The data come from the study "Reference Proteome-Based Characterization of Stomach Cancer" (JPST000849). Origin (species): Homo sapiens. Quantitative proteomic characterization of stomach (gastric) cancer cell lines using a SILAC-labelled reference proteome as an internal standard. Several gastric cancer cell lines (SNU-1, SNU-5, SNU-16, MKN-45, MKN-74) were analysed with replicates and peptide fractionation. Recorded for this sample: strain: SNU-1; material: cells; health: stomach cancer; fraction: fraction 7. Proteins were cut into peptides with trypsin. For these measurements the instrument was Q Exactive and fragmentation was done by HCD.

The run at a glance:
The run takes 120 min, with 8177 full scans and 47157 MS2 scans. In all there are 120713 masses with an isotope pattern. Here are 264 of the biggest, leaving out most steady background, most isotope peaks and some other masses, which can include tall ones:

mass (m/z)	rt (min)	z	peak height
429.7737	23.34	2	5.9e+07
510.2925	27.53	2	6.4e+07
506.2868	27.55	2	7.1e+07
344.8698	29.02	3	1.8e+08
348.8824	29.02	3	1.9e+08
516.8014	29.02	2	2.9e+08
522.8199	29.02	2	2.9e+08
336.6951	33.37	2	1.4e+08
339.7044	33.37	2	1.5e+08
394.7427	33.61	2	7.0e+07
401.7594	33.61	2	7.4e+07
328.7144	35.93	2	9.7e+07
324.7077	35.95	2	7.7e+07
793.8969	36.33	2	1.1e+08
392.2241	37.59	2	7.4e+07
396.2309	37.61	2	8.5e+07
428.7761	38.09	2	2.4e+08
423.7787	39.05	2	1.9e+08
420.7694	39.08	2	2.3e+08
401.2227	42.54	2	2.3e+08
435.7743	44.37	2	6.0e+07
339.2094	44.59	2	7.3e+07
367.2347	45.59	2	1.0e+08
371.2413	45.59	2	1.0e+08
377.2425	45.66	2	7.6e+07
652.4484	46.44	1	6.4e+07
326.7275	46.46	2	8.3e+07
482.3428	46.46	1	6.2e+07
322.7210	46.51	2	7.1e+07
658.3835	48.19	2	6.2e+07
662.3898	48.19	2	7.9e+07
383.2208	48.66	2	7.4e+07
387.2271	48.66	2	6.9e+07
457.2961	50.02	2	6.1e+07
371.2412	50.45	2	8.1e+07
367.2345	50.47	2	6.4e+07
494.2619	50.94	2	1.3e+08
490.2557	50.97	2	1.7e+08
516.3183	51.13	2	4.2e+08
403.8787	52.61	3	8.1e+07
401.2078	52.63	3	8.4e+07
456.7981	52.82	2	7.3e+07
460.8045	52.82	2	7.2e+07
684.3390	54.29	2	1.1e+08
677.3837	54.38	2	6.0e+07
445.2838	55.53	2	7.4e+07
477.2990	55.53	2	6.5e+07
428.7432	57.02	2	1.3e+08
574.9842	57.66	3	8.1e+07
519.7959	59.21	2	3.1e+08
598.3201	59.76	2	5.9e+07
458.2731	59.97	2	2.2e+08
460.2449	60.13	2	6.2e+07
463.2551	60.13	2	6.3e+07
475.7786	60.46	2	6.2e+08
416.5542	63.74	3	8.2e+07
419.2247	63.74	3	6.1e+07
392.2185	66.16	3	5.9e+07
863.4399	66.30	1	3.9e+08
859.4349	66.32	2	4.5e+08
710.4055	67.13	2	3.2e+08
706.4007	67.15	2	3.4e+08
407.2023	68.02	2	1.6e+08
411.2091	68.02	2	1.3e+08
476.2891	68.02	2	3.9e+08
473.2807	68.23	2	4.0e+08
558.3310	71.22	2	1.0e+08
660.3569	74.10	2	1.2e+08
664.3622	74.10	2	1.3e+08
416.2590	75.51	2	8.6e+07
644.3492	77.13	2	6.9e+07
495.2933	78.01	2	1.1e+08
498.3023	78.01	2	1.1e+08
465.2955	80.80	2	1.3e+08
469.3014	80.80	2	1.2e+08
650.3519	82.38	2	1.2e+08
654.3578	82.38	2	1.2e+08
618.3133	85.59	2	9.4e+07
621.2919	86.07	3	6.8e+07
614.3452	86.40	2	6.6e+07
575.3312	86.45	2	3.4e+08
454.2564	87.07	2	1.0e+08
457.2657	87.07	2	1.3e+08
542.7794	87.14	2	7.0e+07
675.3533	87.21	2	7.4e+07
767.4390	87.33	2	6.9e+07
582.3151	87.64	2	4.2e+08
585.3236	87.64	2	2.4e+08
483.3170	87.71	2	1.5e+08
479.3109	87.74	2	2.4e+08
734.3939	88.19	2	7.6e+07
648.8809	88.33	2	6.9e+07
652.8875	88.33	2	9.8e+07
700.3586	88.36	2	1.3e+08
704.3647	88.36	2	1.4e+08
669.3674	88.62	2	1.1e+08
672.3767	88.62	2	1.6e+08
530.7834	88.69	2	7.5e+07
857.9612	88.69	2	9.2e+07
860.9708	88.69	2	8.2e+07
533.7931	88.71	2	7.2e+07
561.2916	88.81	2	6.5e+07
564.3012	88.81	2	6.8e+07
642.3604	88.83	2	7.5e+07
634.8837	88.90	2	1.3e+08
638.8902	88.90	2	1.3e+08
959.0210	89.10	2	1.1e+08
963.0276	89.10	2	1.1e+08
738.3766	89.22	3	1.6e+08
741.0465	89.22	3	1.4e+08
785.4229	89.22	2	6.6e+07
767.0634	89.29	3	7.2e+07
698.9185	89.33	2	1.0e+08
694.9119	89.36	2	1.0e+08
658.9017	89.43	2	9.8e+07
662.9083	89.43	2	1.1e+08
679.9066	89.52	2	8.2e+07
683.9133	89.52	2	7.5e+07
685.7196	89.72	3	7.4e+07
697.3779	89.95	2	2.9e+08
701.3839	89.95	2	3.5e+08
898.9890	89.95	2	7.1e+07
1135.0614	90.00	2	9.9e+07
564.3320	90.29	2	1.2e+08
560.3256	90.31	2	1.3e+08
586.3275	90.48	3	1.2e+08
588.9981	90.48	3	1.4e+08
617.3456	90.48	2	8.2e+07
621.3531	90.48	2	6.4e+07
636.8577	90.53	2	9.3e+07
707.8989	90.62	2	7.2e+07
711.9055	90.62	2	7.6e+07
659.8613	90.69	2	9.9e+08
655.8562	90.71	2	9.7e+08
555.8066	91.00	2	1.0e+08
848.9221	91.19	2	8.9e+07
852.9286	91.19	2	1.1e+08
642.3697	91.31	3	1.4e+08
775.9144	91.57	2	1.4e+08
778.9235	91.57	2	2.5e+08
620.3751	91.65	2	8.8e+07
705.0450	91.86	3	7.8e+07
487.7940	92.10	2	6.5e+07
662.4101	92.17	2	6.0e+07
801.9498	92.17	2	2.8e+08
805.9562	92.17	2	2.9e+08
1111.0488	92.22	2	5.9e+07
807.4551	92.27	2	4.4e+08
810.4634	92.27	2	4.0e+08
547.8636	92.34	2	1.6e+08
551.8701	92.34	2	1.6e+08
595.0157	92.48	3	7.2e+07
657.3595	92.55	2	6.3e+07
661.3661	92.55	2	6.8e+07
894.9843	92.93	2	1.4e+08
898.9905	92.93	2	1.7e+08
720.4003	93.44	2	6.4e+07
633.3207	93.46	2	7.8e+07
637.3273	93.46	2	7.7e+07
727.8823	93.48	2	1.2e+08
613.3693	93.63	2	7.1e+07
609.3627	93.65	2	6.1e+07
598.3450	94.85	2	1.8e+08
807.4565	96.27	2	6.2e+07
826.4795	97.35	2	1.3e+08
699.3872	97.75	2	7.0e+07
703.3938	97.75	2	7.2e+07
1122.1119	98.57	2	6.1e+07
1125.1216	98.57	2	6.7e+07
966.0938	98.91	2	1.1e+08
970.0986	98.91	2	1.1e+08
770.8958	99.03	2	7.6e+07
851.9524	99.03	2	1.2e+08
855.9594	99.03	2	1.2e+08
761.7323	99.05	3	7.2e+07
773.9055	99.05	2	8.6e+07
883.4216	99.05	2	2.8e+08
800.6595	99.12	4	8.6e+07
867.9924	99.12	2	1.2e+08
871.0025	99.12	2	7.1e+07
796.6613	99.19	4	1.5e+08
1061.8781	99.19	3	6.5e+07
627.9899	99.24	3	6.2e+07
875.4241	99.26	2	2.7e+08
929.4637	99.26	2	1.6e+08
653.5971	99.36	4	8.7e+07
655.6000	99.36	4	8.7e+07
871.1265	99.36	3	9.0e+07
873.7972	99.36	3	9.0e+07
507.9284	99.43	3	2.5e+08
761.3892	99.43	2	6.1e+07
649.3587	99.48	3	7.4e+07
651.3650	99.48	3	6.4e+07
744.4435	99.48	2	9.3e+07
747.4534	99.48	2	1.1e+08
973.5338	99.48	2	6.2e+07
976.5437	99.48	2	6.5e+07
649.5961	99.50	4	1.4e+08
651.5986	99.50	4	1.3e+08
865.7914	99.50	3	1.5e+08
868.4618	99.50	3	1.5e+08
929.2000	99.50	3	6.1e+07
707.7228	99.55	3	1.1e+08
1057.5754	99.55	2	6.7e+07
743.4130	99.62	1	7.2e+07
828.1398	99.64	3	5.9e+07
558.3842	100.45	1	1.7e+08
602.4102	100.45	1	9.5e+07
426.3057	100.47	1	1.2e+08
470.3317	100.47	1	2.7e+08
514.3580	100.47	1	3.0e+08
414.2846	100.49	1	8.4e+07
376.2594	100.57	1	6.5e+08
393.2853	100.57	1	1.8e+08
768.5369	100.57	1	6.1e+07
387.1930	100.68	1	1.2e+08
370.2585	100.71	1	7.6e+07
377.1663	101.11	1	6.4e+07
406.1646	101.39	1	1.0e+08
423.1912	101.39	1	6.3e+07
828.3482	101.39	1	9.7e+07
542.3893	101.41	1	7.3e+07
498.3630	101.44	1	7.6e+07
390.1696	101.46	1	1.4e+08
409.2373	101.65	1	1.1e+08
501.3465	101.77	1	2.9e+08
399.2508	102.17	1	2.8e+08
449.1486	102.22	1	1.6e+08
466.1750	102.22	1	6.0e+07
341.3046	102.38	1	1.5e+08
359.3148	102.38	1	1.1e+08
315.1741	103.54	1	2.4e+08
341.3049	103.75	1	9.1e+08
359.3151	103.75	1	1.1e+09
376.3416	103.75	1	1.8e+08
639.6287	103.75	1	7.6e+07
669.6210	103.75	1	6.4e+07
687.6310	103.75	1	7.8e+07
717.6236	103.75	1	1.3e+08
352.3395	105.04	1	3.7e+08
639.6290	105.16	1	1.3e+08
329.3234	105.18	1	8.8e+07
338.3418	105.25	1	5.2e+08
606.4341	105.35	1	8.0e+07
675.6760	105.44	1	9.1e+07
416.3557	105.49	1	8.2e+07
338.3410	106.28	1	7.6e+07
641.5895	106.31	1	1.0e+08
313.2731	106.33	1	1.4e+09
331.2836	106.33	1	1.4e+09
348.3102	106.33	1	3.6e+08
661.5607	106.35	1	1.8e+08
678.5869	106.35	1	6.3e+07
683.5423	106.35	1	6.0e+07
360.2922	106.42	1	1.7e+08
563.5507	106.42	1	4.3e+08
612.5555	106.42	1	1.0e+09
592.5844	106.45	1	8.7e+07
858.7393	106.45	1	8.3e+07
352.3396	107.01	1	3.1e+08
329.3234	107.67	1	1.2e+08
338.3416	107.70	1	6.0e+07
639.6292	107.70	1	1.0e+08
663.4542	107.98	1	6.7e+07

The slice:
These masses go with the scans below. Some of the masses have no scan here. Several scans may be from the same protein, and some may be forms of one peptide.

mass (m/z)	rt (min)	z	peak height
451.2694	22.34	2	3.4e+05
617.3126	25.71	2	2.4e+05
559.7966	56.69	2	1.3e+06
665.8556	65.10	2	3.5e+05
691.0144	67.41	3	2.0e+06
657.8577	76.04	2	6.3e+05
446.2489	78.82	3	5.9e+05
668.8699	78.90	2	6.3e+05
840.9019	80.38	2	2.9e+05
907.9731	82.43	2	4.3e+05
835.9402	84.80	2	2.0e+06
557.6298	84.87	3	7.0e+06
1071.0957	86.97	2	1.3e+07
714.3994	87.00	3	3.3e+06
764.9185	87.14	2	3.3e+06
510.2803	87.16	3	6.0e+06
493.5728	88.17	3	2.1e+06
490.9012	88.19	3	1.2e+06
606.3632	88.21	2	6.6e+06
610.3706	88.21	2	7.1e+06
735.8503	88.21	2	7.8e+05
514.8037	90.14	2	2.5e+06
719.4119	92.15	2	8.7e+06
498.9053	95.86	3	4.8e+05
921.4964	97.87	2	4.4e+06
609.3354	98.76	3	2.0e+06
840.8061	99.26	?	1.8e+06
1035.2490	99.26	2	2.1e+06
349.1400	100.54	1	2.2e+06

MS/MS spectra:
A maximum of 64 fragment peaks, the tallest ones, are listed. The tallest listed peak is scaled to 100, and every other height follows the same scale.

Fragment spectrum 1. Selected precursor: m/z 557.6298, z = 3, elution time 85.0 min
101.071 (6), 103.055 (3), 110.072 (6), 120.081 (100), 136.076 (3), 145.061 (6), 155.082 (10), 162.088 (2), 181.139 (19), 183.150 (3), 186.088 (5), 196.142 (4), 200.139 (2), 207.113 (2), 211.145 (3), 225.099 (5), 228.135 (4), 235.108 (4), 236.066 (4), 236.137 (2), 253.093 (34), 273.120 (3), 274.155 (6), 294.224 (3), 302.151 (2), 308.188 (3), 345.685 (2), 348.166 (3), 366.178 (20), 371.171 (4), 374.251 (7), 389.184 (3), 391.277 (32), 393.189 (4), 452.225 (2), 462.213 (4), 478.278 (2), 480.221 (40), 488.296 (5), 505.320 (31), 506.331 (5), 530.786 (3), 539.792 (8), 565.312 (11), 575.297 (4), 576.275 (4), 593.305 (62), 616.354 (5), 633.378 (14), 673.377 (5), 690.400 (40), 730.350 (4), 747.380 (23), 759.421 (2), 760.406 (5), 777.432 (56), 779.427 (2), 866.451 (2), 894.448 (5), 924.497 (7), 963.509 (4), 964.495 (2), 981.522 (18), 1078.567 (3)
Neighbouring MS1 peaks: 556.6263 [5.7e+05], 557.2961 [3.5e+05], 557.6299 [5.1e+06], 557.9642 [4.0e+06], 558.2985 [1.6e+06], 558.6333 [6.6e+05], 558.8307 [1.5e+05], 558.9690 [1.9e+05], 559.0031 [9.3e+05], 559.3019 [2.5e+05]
Annotated peaks:
y(1) +R(+6) 181.139
y(2) +L 294.224
y(3) +P 391.277
y(3)^2 196.142
y(4) +N 505.320
y(5) +Q 633.378
y(6) +G 690.400
y(7) +S 777.432
y(8) +F 924.497
y(9) +G 981.522
y(10) +P 1078.567
y(10)^2 539.792
b(2) +DH 253.093
b(3) +I 366.178
b(4) +N 480.221
b(5) +L 593.305
b(6)^2 +P 345.685
b(7) +G 747.380
b(8) +F 894.448
y(3)-NH3 374.251
y(4)-NH3 488.296
y(5)-NH3 616.354
y(6)-NH3 673.377
y(7)-H2O 759.421
y(7)-NH3 760.406
y(9)-H2O 963.509
y(9)-NH3 964.495
y(10)-H2O^2 530.786
b(3)-H2O 348.166
b(4)-H2O 462.213
b(5)-H2O 575.297
b(5)-NH3 576.275
b(7)-NH3 730.350
a(2) 225.099
a(4) 452.225
a(5) 565.312
a(8) 866.451
internal-SG 145.061
internal-PG 155.082
internal-LP-CO 183.150
internal-GQ 186.088
internal-IN-CO 200.139
internal-FS-CO 207.113
internal-LP 211.145
internal-IN 228.135
internal-FS 235.108
internal-SGQ 273.120
internal-PGF 302.151
internal-PGFS 389.184
internal-HINL 478.278
imm Q 101.071
imm H 110.072
imm F 120.081
Top hit: DHINLPGFSGQNPLR(+6) (0.99)

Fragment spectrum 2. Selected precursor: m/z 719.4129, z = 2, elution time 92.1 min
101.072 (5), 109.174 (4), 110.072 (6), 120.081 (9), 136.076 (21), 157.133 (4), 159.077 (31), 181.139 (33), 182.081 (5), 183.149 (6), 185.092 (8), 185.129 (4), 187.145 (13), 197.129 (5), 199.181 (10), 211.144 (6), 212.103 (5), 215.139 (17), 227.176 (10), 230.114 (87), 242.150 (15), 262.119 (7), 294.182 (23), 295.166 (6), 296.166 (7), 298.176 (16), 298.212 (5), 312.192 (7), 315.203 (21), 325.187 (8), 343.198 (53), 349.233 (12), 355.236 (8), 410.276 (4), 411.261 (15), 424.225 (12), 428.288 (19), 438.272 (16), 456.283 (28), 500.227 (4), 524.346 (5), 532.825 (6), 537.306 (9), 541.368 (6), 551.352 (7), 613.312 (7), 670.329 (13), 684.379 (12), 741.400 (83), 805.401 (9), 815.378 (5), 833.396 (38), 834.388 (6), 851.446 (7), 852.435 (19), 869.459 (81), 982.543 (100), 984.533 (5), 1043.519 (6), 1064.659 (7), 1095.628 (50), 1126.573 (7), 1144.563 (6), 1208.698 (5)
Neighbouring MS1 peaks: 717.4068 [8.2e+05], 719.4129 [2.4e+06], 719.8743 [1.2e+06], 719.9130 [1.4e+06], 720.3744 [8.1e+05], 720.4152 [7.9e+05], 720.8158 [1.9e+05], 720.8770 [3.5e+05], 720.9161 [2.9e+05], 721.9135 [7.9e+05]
Annotated peaks:
y(1) +R(+6) 181.139
y(2) +D 296.166
y(3) +Q 424.225
y(4) +I 537.306
y(5) +F 684.379
y(6) +G 741.400
y(7) +Q 869.459
y(8) +L 982.543
y(9) +L 1095.628
b(2) +TG 159.077
b(3) +A 230.114
b(4) +L 343.198
b(5) +L 456.283
y(7)-H2O 851.446
y(7)-NH3 852.435
b(3)-H2O 212.103
b(4)-H2O 325.187
b(5)-H2O 438.272
b(6)-H2O 551.352
a(4) 315.203
a(5) 428.288
internal-AL-CO 157.133
internal-AL 185.129
internal-LL-CO 199.181
internal-LL 227.176
internal-LQ 242.150
internal-ALL 298.212
internal-LLQ 355.236
imm Q 101.072
imm F 120.081
Top hit: TGALLLQGFIQDR(+6) (0.99)

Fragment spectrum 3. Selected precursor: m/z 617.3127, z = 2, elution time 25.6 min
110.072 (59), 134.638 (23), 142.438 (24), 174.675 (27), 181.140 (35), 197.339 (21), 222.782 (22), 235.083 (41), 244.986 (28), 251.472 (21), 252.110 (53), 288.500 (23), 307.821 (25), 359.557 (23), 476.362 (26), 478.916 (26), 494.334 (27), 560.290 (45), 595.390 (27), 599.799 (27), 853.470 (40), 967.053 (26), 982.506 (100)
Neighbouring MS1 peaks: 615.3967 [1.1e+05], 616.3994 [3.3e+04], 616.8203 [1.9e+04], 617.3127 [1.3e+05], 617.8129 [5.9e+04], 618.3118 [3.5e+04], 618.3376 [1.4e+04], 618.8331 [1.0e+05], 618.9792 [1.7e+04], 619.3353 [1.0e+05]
Annotated peaks:
y(1) +R(+6) 181.140
y(5) 595.390
y(7) +EE 853.470
y(8) +E 982.506
y(9)^2 +H 560.290
b(2) +NH 252.110
b(2)-NH3 235.083
imm H 110.072
Top hit: NHEEEISTLR(+6) (0.99)

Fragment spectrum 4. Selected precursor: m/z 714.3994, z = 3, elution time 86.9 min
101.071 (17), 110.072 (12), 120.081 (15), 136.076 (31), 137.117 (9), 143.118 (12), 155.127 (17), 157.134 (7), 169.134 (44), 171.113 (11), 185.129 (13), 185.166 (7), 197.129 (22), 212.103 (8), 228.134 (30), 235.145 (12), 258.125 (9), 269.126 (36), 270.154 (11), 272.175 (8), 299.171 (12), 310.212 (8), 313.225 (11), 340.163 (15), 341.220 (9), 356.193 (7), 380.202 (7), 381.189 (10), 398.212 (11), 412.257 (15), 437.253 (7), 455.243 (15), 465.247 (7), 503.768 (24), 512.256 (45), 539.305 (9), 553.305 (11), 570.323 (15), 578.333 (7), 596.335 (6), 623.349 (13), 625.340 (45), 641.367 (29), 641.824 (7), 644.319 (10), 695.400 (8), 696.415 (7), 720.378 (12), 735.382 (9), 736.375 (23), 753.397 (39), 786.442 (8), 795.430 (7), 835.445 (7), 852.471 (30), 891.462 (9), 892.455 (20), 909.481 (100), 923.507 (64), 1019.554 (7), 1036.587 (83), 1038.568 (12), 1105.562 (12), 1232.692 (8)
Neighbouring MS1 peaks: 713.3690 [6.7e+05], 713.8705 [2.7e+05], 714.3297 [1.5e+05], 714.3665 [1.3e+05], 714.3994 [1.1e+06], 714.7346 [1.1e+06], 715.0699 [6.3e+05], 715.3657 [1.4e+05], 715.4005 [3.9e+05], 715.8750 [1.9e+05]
Annotated peaks:
y(1) +K(+8) 155.127
y(2) +D 270.154
y(3) +Q 398.212
y(4) +N 512.256
y(5) +I 625.340
y(6) +Q 753.397
y(7) +V 852.471
y(8) +A 923.507
y(9) +L 1036.587
y(15)^2 786.442
b(2) +LG 171.113
b(3) +G 228.134
b(4) +L 341.220
b(6) +TQ 570.323
b(7) +A 641.367
b(9) +PG 795.430
b(10) +N 909.481
y(1)-H2O 137.117
y(3)-H2O 380.202
y(3)-NH3 381.189
y(6)-H2O 735.382
y(6)-NH3 736.375
y(7)-NH3 835.445
y(9)-NH3 1019.554
b(6)-NH3 553.305
b(7)-H2O 623.349
b(10)-H2O 891.462
b(10)-NH3 892.455
a(2) 143.118
a(4) 313.225
internal-LA-CO 157.134
internal-PV-CO 169.134
internal-LA 185.129
internal-PV 197.129
internal-NP 212.103
internal-PGN 269.126
internal-AVQ 299.171
internal-PVL 310.212
internal-APGN 340.163
internal-QIN 356.193
internal-LAVQ 412.257
internal-PGNPV 465.247
internal-PGNPVL 578.333
imm Q 101.071
Top hit: LGGLTQAPGNPVLAVQINQDK(+8) (0.99)

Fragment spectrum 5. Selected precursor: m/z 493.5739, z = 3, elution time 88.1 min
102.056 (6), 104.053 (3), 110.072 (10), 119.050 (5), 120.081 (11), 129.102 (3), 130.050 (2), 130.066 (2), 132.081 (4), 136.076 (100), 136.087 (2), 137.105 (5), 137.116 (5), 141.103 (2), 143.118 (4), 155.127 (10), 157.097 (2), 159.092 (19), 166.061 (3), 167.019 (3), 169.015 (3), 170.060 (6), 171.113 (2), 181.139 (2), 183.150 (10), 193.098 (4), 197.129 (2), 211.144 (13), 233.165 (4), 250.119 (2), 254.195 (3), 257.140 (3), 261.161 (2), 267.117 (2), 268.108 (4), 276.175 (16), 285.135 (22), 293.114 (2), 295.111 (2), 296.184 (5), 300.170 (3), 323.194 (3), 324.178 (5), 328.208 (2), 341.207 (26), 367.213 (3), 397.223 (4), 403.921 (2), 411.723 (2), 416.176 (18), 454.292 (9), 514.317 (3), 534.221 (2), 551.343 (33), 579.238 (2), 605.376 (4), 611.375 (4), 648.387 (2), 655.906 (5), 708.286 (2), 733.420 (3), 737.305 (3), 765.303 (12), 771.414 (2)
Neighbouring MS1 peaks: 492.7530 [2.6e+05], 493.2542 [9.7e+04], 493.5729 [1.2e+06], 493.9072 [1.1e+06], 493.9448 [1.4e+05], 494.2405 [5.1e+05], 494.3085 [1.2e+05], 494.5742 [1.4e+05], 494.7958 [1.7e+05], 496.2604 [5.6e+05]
Annotated peaks:
y(1) +K(+8) 155.127
y(2) +W 341.207
y(3) +L 454.292
y(4) +P 551.343
y(4)^2 276.175
b(2) +FH 285.135
b(3) +M 416.176
b(4) +Y 579.238
b(5) +E 708.286
b(6) +G 765.303
y(1)-H2O 137.116
y(2)-H2O 323.194
y(2)-NH3 324.178
a(2) 257.140
a(6) 737.305
internal-PL-CO 183.150
internal-PL 211.144
internal-MY-CO 267.117
internal-YE 293.114
internal-MY 295.111
internal-LW 300.170
internal-PLW 397.223
imm E 102.056
imm M 104.053
imm H 110.072
imm F 120.081
imm Y 136.076
imm W 159.092
Top hit: FHMYEGYPLWK(+8) (0.99)

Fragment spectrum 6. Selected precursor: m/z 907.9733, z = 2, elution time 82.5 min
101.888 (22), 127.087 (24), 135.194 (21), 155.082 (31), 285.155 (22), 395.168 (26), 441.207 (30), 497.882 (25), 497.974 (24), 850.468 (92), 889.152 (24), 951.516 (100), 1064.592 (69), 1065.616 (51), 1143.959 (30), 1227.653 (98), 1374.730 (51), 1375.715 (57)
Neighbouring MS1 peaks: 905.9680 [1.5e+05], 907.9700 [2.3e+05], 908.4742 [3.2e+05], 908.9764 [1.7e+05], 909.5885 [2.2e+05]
Annotated peaks:
y(8) 850.468
y(9) +T 951.516
y(10) +I 1064.592
y(11) +Y 1227.653
y(12) +F 1374.730
b(2) +GP 155.082
b(5) +ASQ 441.207
a(2) 127.087
Top hit: GPASQFYITPSTSLSPR(+6) (0.90)

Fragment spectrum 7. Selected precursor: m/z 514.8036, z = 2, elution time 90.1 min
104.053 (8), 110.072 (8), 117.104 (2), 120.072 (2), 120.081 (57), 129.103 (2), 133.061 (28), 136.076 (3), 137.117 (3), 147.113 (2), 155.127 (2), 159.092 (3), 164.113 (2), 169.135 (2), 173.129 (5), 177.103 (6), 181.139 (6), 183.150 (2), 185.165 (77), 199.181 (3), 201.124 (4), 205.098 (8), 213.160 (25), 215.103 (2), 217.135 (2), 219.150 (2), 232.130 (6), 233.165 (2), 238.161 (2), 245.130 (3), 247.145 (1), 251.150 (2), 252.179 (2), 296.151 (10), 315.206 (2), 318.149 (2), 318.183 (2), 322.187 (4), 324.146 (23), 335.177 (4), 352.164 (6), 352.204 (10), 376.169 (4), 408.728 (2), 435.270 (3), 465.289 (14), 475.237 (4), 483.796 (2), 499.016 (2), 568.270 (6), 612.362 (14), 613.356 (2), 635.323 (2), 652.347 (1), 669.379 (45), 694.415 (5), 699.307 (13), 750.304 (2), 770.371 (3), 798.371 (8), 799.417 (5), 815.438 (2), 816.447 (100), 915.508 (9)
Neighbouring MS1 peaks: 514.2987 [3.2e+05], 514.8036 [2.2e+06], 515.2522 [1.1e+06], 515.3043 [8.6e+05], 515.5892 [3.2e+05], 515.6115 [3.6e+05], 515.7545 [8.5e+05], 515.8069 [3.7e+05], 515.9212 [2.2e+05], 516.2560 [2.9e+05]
Annotated peaks:
y(1) +R(+6) 181.139
y(2) +G 238.161
y(3) +N 352.204
y(4) +L 465.289
y(5) +F 612.362
y(6) +G 669.379
y(7) +F 816.447
y(7)^2 408.728
y(8) +V 915.508
b(2) +LV 213.160
y(1)-NH3 164.113
y(3)-NH3 335.177
y(6)-NH3 652.347
y(7)-NH3 799.417
a(2) 185.165
internal-FG-CO 177.103
internal-FG 205.098
internal-VF-CO 219.150
internal-VF 247.145
internal-GFL 318.183
internal-FGF 352.164
imm F 120.081
Top hit: LVFGFLNGR(+6) (0.99)

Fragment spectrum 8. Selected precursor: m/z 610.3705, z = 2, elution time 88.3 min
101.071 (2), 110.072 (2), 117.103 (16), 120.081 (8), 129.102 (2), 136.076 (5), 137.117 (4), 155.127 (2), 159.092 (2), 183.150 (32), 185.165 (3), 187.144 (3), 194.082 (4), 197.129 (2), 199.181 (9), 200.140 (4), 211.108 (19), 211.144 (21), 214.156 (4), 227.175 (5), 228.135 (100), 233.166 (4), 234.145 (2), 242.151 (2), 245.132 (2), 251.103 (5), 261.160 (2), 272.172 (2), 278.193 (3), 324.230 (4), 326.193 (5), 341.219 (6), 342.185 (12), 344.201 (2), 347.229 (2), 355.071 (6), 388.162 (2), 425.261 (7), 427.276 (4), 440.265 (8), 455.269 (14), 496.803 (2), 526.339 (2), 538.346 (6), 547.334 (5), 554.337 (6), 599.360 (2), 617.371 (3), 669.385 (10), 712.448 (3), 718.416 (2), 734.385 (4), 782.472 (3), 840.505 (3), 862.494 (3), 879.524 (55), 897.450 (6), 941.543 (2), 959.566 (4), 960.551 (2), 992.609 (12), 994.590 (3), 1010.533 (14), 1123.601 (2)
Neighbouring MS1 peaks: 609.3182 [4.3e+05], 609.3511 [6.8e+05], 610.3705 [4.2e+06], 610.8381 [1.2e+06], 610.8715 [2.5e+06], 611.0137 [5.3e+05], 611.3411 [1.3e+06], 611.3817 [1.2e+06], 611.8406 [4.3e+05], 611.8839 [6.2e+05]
Annotated peaks:
y(1) +K(+8) 155.127
y(3) +GN 326.193
y(4) +V 425.261
y(5) +L 538.346
y(6) +M 669.385
y(7) +I 782.472
y(8) +P 879.524
y(8)^2 440.265
y(9) +I 992.609
y(9)^2 496.803
b(2) +VQ 228.135
b(3) +I 341.219
y(1)-H2O 137.117
y(5)-NH3^2 261.160
y(8)-NH3 862.494
b(2)-NH3 211.108
a(2) 200.140
internal-IP-CO 183.150
internal-IP 211.144
internal-QI-CO 214.156
internal-QI 242.151
internal-IM 245.132
internal-IPI 324.230
internal-PIM 342.185
internal-MLV 344.201
internal-IPIM 455.269
internal-PIMLV 554.337
imm Q 101.071
Top hit: VQIPIMLVGNK(+8) (0.99)

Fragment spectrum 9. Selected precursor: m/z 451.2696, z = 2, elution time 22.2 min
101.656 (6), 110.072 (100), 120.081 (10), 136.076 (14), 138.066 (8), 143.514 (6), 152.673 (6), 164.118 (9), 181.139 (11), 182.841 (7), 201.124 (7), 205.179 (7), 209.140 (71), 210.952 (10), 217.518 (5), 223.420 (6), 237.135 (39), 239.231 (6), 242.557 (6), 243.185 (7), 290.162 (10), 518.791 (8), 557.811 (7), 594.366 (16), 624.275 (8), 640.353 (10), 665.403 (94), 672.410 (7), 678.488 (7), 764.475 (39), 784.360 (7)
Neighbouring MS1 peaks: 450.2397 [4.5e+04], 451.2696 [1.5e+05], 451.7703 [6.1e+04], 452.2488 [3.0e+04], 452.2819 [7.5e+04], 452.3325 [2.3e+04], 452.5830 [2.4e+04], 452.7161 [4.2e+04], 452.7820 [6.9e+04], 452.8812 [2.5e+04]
Annotated peaks:
y(1) +R(+6) 181.139
y(6) 594.366
y(7) +A 665.403
y(8) +V 764.475
b(2) +HV 237.135
b(3)-H2O 290.162
a(2) 209.140
internal-LS 201.124
imm H 110.072
Top hit: HVALSVGGR(+6) (0.99)

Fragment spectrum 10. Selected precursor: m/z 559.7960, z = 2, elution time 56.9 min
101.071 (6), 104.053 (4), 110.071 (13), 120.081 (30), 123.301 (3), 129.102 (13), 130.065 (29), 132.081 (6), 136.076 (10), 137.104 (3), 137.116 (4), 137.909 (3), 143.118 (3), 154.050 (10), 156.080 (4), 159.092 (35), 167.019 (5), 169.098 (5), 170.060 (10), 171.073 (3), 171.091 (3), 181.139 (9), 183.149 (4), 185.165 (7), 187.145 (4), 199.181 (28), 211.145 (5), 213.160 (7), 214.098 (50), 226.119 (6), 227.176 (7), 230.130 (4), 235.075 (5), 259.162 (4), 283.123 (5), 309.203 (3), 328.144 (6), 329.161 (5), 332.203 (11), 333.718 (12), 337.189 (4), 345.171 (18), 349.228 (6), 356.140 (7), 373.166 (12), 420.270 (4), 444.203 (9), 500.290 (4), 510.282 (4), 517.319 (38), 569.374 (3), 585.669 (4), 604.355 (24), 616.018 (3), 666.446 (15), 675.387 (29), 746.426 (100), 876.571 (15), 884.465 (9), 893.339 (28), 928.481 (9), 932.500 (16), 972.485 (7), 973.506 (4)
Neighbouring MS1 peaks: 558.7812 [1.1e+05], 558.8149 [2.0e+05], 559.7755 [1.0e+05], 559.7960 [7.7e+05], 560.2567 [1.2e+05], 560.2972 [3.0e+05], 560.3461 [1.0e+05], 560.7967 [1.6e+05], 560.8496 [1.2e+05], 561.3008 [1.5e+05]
Annotated peaks:
y(1) +R(+6) 181.139
y(3) +PA 349.228
y(4) +A 420.270
y(5) +P 517.319
y(5)^2 259.162
y(6) +S 604.355
y(7) +A 675.387
y(8) +A 746.426
y(9) +W 932.500
b(2) +WW 373.166
b(3) +A 444.203
y(3)-NH3 332.203
y(5)-NH3 500.290
a(2) 345.171
internal-PA 169.098
internal-WAA 329.161
internal-PAPA 337.189
imm W 159.092
Top hit: WWAASPAPAR(+6) (0.99)

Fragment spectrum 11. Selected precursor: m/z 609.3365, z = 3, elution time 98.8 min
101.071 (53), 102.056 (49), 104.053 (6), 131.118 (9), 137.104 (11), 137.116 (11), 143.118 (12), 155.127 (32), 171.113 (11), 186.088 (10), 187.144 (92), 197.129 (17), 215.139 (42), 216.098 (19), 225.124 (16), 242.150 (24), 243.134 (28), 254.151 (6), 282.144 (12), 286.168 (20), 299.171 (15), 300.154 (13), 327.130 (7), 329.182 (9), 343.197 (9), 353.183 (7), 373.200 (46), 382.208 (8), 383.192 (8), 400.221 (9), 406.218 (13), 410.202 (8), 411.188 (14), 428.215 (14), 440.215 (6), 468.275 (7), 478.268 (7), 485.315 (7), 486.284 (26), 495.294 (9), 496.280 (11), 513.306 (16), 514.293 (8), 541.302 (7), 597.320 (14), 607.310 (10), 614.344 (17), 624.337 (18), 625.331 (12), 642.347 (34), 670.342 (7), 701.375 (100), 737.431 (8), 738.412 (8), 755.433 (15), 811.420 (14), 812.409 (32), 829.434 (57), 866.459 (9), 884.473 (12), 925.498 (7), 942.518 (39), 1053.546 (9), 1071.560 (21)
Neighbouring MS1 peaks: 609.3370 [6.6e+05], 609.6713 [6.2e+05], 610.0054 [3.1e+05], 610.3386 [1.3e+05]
Annotated peaks:
y(1) +K(+8) 155.127
y(2) +M 286.168
y(3) +S 373.200
y(4) +L 486.284
y(5) +Q 614.344
y(6) +S 701.375
y(7) +Q 829.434
y(8) +L 942.518
y(9) +E 1071.560
b(2) +TL 215.139
b(3) +Q 343.197
b(4) +G 400.221
b(5) +L 513.306
b(6) +E 642.347
b(7) +I 755.433
b(8) +E 884.473
y(1)-H2O 137.116
y(4)-H2O 468.275
y(5)-NH3 597.320
y(7)-H2O 811.420
y(7)-NH3 812.409
y(7)-H2O^2 406.218
y(8)-NH3 925.498
y(9)-H2O 1053.546
b(2)-H2O 197.129
b(4)-H2O 382.208
b(4)-NH3 383.192
b(5)-H2O 495.294
b(5)-NH3 496.280
b(6)-H2O 624.337
b(8)-H2O 866.459
a(2) 187.144
internal-GL-CO 143.118
internal-GL 171.113
internal-QG 186.088
internal-QS 216.098
internal-LE-H2O 225.124
internal-LQ 242.150
internal-LE 243.134
internal-GLE-H2O 282.144
internal-LQG 299.171
internal-GLE 300.154
internal-LQS 329.182
internal-QGLE 428.215
imm Q 101.071
imm E 102.056
imm M 104.053
Top hit: TLQGLEIELQSQLSMK(+8) (0.65) / TIQGLEIELQSQLSMK(+8) (0.25)
These differ only by I and L, which have the same mass.

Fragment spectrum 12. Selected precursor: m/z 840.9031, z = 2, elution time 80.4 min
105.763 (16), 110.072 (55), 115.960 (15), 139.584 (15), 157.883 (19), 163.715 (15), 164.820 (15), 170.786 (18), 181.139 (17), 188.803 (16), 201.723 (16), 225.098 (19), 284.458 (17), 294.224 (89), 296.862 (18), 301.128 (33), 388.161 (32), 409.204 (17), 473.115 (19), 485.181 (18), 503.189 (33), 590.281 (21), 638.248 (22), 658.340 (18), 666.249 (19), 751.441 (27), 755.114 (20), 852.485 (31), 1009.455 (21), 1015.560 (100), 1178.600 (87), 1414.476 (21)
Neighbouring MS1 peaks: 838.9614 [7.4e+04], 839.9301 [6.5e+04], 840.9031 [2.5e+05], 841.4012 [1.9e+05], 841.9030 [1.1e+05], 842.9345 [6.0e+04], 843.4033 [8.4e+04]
Annotated peaks:
y(1) +R(+6) 181.139
y(2) +L 294.224
y(6) 751.441
y(7) +T 852.485
y(8) +Y 1015.560
y(9) +Y 1178.600
y(10)^2 +H 658.340
b(4) 503.189
b(5) +Y 666.249
b(4)-H2O 485.181
internal-SH 225.098
internal-HY 301.128
internal-YSH 388.161
imm H 110.072
Top hit: DYSHYYTTIQDLR(+6) (0.99)

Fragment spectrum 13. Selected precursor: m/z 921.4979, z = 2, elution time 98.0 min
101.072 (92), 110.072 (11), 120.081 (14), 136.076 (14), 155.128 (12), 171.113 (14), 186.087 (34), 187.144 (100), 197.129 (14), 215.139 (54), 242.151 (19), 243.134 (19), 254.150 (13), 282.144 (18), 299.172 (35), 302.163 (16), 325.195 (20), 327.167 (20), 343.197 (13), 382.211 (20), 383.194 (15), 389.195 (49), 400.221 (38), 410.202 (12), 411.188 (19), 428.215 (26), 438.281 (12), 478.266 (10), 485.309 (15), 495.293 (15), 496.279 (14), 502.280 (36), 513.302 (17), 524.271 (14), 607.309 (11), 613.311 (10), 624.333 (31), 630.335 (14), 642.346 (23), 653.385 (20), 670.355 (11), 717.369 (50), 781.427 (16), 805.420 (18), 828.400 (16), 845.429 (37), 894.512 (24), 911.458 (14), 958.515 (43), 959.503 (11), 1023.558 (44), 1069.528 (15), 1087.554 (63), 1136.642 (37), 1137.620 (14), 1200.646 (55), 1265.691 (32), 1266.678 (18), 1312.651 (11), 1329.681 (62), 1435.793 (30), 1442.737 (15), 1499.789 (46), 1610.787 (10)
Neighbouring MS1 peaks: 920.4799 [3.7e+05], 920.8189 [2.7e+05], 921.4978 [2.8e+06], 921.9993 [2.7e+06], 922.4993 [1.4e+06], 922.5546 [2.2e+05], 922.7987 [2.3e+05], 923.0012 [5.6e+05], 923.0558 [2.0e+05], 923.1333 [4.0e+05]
Annotated peaks:
y(1) +K(+8) 155.128
y(2) +M(ox) 302.163
y(3) +S 389.195
y(4) +L 502.280
y(5) +Q 630.335
y(6) +S 717.369
y(7) +Q 845.429
y(8) +L 958.515
y(9) +E 1087.554
y(10) +I 1200.646
y(11) +E 1329.681
y(13) +GL 1499.789
b(2) +TL 215.139
b(3) +Q 343.197
b(4) +G 400.221
b(5) +L 513.302
b(6) +E 642.346
y(3)-CH4SO 325.195
y(4)-CH4SO 438.281
y(5)-NH3 613.311
y(7)-CH4SO 781.427
y(7)-NH3 828.400
y(8)-CH4SO 894.512
y(9)-CH4SO 1023.558
y(10)-CH4SO 1136.642
y(11)-CH4SO 1265.691
y(11)-NH3 1312.651
y(14)-H2O^2 805.420
b(2)-H2O 197.129
b(4)-H2O 382.211
b(4)-NH3 383.194
b(5)-H2O 495.293
b(5)-NH3 496.279
b(6)-H2O 624.333
b(13)-H2O 1435.793
a(2) 187.144
a(5) 485.309
internal-GL 171.113
internal-QG 186.087
internal-LQ 242.151
internal-LE 243.134
internal-LQG 299.172
internal-QGLE 428.215
imm Q 101.072
Top hit: TLQGLEIELQSQLSM(ox)K(+8) (0.65) / TIQGLEIELQSQLSM(ox)K(+8) (0.25)
These differ only by I and L, which have the same mass.

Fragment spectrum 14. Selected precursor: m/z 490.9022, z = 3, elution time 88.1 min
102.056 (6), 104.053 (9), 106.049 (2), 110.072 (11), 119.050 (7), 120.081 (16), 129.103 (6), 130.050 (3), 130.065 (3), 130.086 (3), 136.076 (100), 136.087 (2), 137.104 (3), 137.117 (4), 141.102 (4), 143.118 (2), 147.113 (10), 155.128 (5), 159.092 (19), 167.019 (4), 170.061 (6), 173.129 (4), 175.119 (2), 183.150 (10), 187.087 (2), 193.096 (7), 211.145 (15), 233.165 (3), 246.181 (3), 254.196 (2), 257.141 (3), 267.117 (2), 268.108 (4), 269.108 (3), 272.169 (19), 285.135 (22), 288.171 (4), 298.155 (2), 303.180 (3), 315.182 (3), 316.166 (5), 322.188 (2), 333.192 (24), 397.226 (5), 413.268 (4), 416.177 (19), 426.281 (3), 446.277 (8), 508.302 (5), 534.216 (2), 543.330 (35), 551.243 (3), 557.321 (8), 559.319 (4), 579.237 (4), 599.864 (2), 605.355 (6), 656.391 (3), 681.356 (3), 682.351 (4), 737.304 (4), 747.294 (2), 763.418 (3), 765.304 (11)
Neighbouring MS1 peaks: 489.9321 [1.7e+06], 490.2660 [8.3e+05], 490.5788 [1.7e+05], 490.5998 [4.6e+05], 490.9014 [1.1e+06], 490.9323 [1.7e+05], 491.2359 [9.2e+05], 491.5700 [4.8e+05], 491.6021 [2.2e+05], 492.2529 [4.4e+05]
Relative to scan 5, the neutral mass is about 8.02 Da lighter. Recurring here: that scan's b(2), b(3), b(4) and b(6). Shifted by that mass, divided by the ion's charge: scan 5's y(1) to 147.113, y(2) to 333.192, y(3) to 446.277, y(4) to 543.330, y(4)^2 to 272.169.
Annotated peaks:
y(1) +K 147.113
y(2) +W 333.192
y(3) +L 446.277
y(4) +P 543.330
y(4)^2 272.169
y(6) +GY 763.418
b(2) +FH 285.135
b(3) +M 416.177
b(4) +Y 579.237
b(6) +EG 765.304
y(1)-H2O 129.103
y(1)-NH3 130.086
y(2)-H2O 315.182
y(2)-NH3 316.166
b(6)-H2O 747.294
a(2) 257.141
a(4) 551.243
a(6) 737.304
internal-PL-CO 183.150
internal-PL 211.145
internal-HM 269.108
internal-PLW 397.226
imm E 102.056
imm M 104.053
imm H 110.072
imm F 120.081
imm Y 136.076
imm W 159.092
Top hit: FHMYEGYPLWK (0.99)

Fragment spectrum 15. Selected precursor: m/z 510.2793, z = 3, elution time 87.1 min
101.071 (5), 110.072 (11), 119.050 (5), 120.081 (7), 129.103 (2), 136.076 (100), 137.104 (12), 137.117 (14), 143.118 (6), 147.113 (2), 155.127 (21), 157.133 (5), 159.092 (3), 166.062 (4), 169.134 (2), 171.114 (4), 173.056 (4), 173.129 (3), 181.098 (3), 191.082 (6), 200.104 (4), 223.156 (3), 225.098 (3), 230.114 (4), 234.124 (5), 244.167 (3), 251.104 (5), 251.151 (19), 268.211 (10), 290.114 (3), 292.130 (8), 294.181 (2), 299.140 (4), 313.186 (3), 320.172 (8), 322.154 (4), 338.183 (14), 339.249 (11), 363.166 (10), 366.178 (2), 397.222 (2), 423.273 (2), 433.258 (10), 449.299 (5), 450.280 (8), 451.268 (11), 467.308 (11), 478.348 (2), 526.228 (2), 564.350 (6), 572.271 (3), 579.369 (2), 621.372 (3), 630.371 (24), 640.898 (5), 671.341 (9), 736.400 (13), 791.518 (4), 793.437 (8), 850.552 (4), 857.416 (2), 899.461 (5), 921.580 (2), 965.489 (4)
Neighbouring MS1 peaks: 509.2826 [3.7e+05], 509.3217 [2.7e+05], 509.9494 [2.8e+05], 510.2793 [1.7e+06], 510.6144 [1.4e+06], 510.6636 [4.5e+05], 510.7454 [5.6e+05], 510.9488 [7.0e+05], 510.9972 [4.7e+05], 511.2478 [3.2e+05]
Annotated peaks:
y(1) +K(+8) 155.127
y(2) +I 268.211
y(3) +A 339.249
y(4) +Q 467.308
y(5) +Y 630.371
y(6) +Y 793.437
y(6)^2 397.222
y(8) +GD 965.489
b(2) +LH 251.151
b(3) +S 338.183
b(4) +L 451.268
b(5) +L 564.350
b(6) +G 621.372
b(7) +D 736.400
b(8) +Y 899.461
y(1)-H2O 137.117
y(4)-H2O 449.299
y(4)-NH3 450.280
b(3)-H2O 320.172
b(4)-H2O 433.258
a(2) 223.156
a(4) 423.273
internal-LG-CO 143.118
internal-LG 171.114
internal-GD 173.056
internal-QA 200.104
internal-HS 225.098
internal-YQ 292.130
internal-QAI 313.186
internal-YQA 363.166
internal-YYQA 526.228
imm Q 101.071
imm H 110.072
imm Y 136.076
Top hit: LHSLLGDYYQAIK(+8) (0.99)

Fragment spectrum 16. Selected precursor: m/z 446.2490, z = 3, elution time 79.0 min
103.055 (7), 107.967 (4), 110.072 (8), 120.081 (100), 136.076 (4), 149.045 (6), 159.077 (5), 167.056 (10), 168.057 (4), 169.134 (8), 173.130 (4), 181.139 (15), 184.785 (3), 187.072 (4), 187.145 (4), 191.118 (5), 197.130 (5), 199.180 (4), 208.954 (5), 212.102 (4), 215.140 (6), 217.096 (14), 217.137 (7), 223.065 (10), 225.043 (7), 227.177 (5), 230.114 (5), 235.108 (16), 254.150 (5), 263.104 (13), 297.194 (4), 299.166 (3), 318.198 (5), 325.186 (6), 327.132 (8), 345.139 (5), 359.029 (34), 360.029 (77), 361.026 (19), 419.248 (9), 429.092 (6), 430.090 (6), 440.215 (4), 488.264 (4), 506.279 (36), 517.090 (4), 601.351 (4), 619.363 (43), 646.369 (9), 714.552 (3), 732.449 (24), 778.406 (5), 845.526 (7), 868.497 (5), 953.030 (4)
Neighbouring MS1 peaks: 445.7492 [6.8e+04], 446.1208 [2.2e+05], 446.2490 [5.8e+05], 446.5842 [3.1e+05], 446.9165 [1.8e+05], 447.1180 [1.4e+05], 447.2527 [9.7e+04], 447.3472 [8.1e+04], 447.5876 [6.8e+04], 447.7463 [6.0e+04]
Annotated peaks:
y(1) +R(+6) 181.139
y(2) +H 318.198
y(3) +T 419.248
y(4) +S 506.279
y(5) +L 619.363
y(6) +L 732.449
y(7) +L 845.526
b(2) +FD 263.104
y(4)-H2O 488.264
y(5)-H2O 601.351
a(2) 235.108
internal-GT 159.077
internal-DA 187.072
internal-TL-CO 187.145
internal-TL-H2O 197.130
internal-LL-CO 199.180
internal-AGT-H2O 212.102
internal-TL 215.140
internal-LL 227.177
internal-AGT 230.114
internal-DAGT 345.139
imm H 110.072
imm F 120.081
Top hit: FDAGTLLLSTHR(+6) (0.99)

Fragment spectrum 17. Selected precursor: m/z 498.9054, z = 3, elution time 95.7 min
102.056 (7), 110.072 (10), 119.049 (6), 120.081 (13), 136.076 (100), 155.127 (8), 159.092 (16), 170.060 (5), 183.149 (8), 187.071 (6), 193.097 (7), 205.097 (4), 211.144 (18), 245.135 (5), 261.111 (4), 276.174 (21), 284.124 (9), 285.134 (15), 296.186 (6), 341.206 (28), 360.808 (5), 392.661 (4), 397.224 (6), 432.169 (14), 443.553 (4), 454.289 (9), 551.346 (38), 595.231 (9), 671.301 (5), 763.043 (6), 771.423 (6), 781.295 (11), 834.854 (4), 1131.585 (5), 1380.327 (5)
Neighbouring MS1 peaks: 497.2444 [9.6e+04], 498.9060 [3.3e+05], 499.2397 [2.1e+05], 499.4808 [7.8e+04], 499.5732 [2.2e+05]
Compared with scan 5, this peptide measures about 15.99 Da heavier. Recurring here: scan 5's b(2), y(1), y(2), y(3), y(4) and y(4)^2. Moved by the same mass: scan 5's b(3) to 432.169, b(4) to 595.231, b(6) to 781.295.
Annotated peaks:
y(1) +K(+8) 155.127
y(2) +W 341.206
y(3) +L 454.289
y(4) +P 551.346
y(4)^2 276.174
y(6) +GY 771.423
b(2) +FH 285.134
b(3) +M(ox) 432.169
b(4) +Y 595.231
b(6) +EG 781.295
internal-PL-CO 183.149
internal-EG 187.071
internal-PL 211.144
internal-PLW 397.224
imm E 102.056
imm H 110.072
imm F 120.081
imm Y 136.076
imm W 159.092
Top hit: FHM(ox)YEGYPLWK(+8) (0.99)

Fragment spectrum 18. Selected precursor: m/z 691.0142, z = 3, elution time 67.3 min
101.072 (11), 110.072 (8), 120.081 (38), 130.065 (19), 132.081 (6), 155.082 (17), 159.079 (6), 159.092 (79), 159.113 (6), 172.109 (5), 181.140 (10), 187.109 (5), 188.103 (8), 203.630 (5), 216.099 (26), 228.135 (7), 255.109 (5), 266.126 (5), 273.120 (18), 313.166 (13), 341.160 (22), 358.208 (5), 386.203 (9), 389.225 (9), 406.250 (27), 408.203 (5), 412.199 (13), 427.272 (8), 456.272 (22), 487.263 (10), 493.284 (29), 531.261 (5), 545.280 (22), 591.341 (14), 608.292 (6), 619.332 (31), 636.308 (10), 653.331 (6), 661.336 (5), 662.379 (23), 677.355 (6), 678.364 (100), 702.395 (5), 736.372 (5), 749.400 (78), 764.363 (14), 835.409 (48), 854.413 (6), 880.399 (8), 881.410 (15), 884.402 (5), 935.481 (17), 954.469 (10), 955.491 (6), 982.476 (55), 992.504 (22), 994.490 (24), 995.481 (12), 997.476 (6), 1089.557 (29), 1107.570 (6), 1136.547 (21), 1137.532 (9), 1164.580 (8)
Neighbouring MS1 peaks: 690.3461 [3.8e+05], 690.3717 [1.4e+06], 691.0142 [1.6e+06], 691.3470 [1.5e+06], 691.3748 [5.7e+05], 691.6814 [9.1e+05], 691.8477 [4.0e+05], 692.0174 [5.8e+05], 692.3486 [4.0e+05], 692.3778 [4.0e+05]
Annotated peaks:
y(1) +R(+6) 181.140
y(4) +PGA 406.250
y(4)^2 203.630
y(5) +S 493.284
y(7) +GQ 678.364
y(8) +A 749.400
y(9) +W 935.481
y(10) +G 992.504
y(11) +P 1089.557
y(11)^2 545.280
b(3) +GAV 228.135
b(7) 636.308
b(8) +Q 764.363
b(9) +A 835.409
b(10) +F 982.476
b(12) +PG 1136.547
y(4)-NH3 389.225
y(7)-NH3 661.336
b(11)-H2O^2 531.261
a(2) 101.072
a(8) 736.372
internal-PG 155.082
internal-QS-CO 188.103
internal-QS 216.099
internal-GQS-H2O 255.109
internal-HQ 266.126
internal-GQS 273.120
internal-PGW 341.160
internal-AAHQ 408.203
internal-PGWA 412.199
imm H 110.072
imm F 120.081
imm W 159.092
Top hit: GAVEAAHQAFPGWAGQSPGAR(+6) (0.99)

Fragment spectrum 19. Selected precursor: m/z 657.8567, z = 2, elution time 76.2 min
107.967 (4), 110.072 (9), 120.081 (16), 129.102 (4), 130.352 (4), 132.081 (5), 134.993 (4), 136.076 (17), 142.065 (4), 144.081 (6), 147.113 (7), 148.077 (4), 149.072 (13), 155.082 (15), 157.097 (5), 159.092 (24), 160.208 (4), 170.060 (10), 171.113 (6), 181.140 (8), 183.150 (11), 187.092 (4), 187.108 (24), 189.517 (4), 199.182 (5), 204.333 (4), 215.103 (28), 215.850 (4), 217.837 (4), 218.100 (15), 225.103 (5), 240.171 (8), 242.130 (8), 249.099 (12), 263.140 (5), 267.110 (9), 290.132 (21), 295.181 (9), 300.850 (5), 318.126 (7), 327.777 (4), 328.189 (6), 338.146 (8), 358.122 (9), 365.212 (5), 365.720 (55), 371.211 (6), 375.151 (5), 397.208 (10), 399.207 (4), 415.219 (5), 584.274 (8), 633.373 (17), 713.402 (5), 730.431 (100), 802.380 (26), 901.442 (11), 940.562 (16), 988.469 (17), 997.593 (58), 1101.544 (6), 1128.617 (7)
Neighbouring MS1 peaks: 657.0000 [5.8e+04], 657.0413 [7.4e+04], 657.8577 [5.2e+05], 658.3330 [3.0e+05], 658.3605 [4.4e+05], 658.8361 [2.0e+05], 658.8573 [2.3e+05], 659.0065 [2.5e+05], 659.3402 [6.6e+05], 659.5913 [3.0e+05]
Annotated peaks:
y(1) +R(+6) 181.140
y(6) 633.373
y(7) +P 730.431
y(7)^2 365.720
y(9) +PI 940.562
y(10) +G 997.593
y(11) +M 1128.617
b(2) +WM 318.126
b(3) +G 375.151
y(7)-NH3 713.402
a(2) 290.132
internal-GP 155.082
internal-AV 171.113
internal-MGPI 399.207
imm W 159.092
Top hit: WMGPIPPAVNAR(+6) (0.99)

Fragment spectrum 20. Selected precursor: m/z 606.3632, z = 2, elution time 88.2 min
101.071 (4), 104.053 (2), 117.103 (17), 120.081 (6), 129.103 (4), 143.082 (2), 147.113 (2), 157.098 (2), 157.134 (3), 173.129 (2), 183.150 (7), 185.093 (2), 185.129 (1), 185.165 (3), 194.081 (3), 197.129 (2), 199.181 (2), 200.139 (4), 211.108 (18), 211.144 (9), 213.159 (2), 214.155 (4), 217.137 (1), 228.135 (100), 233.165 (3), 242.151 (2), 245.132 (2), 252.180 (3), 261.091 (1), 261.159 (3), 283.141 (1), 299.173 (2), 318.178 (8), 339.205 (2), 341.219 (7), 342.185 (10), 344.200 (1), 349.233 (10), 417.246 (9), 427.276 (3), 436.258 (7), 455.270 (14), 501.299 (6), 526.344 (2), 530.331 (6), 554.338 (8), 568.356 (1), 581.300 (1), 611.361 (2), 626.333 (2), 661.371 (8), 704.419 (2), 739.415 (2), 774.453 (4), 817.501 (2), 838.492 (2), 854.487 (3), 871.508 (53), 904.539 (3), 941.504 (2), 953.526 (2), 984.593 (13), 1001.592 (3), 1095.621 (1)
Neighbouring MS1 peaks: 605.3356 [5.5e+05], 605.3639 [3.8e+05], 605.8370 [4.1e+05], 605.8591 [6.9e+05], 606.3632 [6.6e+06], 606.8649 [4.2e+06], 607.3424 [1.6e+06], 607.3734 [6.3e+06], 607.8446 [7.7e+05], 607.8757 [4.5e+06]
Compared with scan 8, this peptide measures about 8.01 Da lighter. The peaks in common include that scan's b(2) and b(3). Shifted by that mass: that scan's y(1) to 147.113, y(3) to 318.178, y(4) to 417.246, y(5) to 530.331, y(6) to 661.371.
Annotated peaks:
y(1) +K 147.113
y(2) +N 261.159
y(3) +G 318.178
y(4) +V 417.246
y(5) +L 530.331
y(6) +M 661.371
y(7) +I 774.453
y(8) +P 871.508
y(8)^2 436.258
y(9) +I 984.593
b(2) +VQ 228.135
b(3) +I 341.219
y(1)-H2O 129.103
y(8)-NH3 854.487
y(10)-NH3 1095.621
b(2)-NH3 211.108
a(2) 200.139
internal-VG 157.098
internal-IP-CO 183.150
internal-LV-CO 185.165
internal-IP 211.144
internal-LV 213.159
internal-QI-CO 214.155
internal-IM-CO 217.137
internal-QI 242.151
internal-IM 245.132
internal-QIP 339.205
internal-PIM 342.185
internal-MLV 344.200
internal-IPIM 455.270
internal-PIMLV 554.338
internal-PIMLVG 611.361
imm Q 101.071
imm M 104.053
Top hit: VQIPIMLVGNK (0.99)

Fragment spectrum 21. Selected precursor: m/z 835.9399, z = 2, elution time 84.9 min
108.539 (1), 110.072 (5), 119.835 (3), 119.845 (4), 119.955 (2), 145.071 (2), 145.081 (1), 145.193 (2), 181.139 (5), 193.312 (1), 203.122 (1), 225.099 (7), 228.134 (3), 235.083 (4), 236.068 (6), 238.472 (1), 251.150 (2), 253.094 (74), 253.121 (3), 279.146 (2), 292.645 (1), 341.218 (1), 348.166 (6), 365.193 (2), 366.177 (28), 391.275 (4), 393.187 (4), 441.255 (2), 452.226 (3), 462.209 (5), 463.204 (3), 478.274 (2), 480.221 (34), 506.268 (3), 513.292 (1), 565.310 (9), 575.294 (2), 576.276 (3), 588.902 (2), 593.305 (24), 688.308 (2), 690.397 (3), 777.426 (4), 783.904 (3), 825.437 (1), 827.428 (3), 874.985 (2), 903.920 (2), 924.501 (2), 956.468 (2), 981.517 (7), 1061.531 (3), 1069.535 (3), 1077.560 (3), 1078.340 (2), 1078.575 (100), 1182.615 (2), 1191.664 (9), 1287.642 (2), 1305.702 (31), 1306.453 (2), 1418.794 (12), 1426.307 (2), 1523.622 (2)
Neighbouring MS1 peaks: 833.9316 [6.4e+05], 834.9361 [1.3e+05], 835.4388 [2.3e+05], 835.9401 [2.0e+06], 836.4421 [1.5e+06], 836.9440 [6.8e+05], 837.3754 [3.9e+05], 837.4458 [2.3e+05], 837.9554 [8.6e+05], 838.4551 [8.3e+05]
The same neutral mass as scan 1, in a different charge state and at about the same time. Shared peaks include scan 1's b(5), y(1), y(3), y(6), y(7), y(8), y(9) and y(10).
Annotated peaks:
y(1) +R(+6) 181.139
y(3) +PL 391.275
y(6) +GQN 690.397
y(7) +S 777.426
y(8) +F 924.501
y(9) +G 981.517
y(10) +P 1078.575
y(11) +L 1191.664
y(12) +N 1305.702
y(13) +I 1418.794
b(2) +DH 253.094
b(3) +I 366.177
b(4) +N 480.221
b(5) +L 593.305
b(2)-H2O 235.083
b(3)-H2O 348.166
b(4)-H2O 462.209
b(5)-H2O 575.294
b(5)-NH3 576.276
a(2) 225.099
a(4) 452.226
a(5) 565.310
prec-NH3^2 827.428
internal-IN 228.134
internal-HI 251.150
internal-INL 341.218
internal-HIN 365.193
internal-HINL 478.274
imm H 110.072
Top hit: DHINLPGFSGQNPLR(+6) (0.99)

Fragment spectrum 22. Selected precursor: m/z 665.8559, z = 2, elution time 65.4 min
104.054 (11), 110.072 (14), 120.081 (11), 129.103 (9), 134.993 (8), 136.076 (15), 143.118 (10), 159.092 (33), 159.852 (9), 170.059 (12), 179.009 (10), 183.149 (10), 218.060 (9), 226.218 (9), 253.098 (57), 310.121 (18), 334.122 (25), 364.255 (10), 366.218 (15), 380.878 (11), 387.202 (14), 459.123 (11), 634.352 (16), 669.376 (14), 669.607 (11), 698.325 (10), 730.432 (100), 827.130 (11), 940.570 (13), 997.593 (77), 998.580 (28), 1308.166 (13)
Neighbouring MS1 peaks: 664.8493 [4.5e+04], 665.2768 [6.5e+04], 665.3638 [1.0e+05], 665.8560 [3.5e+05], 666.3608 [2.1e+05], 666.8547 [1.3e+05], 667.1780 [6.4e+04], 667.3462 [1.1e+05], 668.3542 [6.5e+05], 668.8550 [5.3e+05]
Against scan 19, the neutral mass is about 16.00 Da heavier. The peaks in common include scan 19's y(7), y(9) and y(10). Shifted by that mass: scan 19's b(2) to 334.122.
Annotated peaks:
y(3) +NAR(+6) 366.218
y(7) 730.432
y(9) +PI 940.570
y(10) +G 997.593
b(2) +WM(ox) 334.122
b(6) 698.325
imm M 104.054
imm W 159.092
Top hit: WM(ox)GPIPPAVNAR(+6) (0.85)

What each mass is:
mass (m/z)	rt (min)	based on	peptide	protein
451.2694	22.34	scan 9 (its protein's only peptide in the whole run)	HVALSVGGR(+6)	NUDCD2 (rests on one peptide)
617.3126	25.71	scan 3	NHEEEISTLR(+6)	KRT19 (or a close relative)
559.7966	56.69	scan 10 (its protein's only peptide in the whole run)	WWAASPAPAR(+6)	LEMD2 (rests on one peptide)
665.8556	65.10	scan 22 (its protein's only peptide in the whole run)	WM(ox)GPIPPAVNAR(+6)	GSTK1 (rests on one peptide)
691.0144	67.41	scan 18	GAVEAAHQAFPGWAGQSPGAR(+6)	ALDH16A1
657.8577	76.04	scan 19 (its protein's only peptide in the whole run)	WMGPIPPAVNAR(+6)	GSTK1 (rests on one peptide)
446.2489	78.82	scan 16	FDAGTLLLSTHR(+6)	VPS36
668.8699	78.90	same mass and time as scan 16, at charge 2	FDAGTLLLSTHR(+6)	VPS36
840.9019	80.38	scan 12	DYSHYYTTIQDLR(+6)	KRT19 (or a close relative)
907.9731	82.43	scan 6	GPASQFYITPSTSLSPR(+6)	YLPM1
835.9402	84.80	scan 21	DHINLPGFSGQNPLR(+6)	PNP
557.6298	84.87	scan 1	DHINLPGFSGQNPLR(+6)	PNP
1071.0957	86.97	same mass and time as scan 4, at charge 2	LGGLTQAPGNPVLAVQINQDK(+8)	U2AF2
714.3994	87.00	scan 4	LGGLTQAPGNPVLAVQINQDK(+8)	U2AF2
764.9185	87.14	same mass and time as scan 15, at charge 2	LHSLLGDYYQAIK(+8)	EIF3L
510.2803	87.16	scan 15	LHSLLGDYYQAIK(+8)	EIF3L
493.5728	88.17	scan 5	FHMYEGYPLWK(+8)	PNP
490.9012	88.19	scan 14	FHMYEGYPLWK	PNP
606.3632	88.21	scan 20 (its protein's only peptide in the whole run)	VQIPIMLVGNK	RHEB (rests on one peptide)
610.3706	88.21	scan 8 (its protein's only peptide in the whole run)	VQIPIMLVGNK(+8)	RHEB (rests on one peptide)
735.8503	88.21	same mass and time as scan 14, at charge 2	FHMYEGYPLWK	PNP
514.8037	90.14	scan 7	LVFGFLNGR(+6)	PNP
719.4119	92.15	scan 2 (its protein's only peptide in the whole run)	TGALLLQGFIQDR(+6)	BAX (rests on one peptide)
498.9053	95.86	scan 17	FHM(ox)YEGYPLWK(+8)	PNP
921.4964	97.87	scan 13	TLQGLEIELQSQLSM(ox)K(+8) (I or L uncertain)	KRT19 (or a close relative)
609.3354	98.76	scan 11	TLQGLEIELQSQLSMK(+8) (I or L uncertain)	KRT19 (or a close relative)
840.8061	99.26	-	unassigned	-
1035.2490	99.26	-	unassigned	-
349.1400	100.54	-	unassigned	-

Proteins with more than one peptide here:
- Scans 1, 5, 7, 14, 17 and 21: 3 peptides of Purine nucleoside phosphorylase (PNP, P00491). These scans cover residues 68-76, 85-95 and 134-148 of its 289 residues.
- Scans 3, 11, 12 and 13: 3 peptides of Keratin, type I cytoskeletal 19 (KRT19, P08727). These scans cover residues 126-138, 217-226 and 302-317 of its 400 residues. 1 of the peptides could also come from a close relative.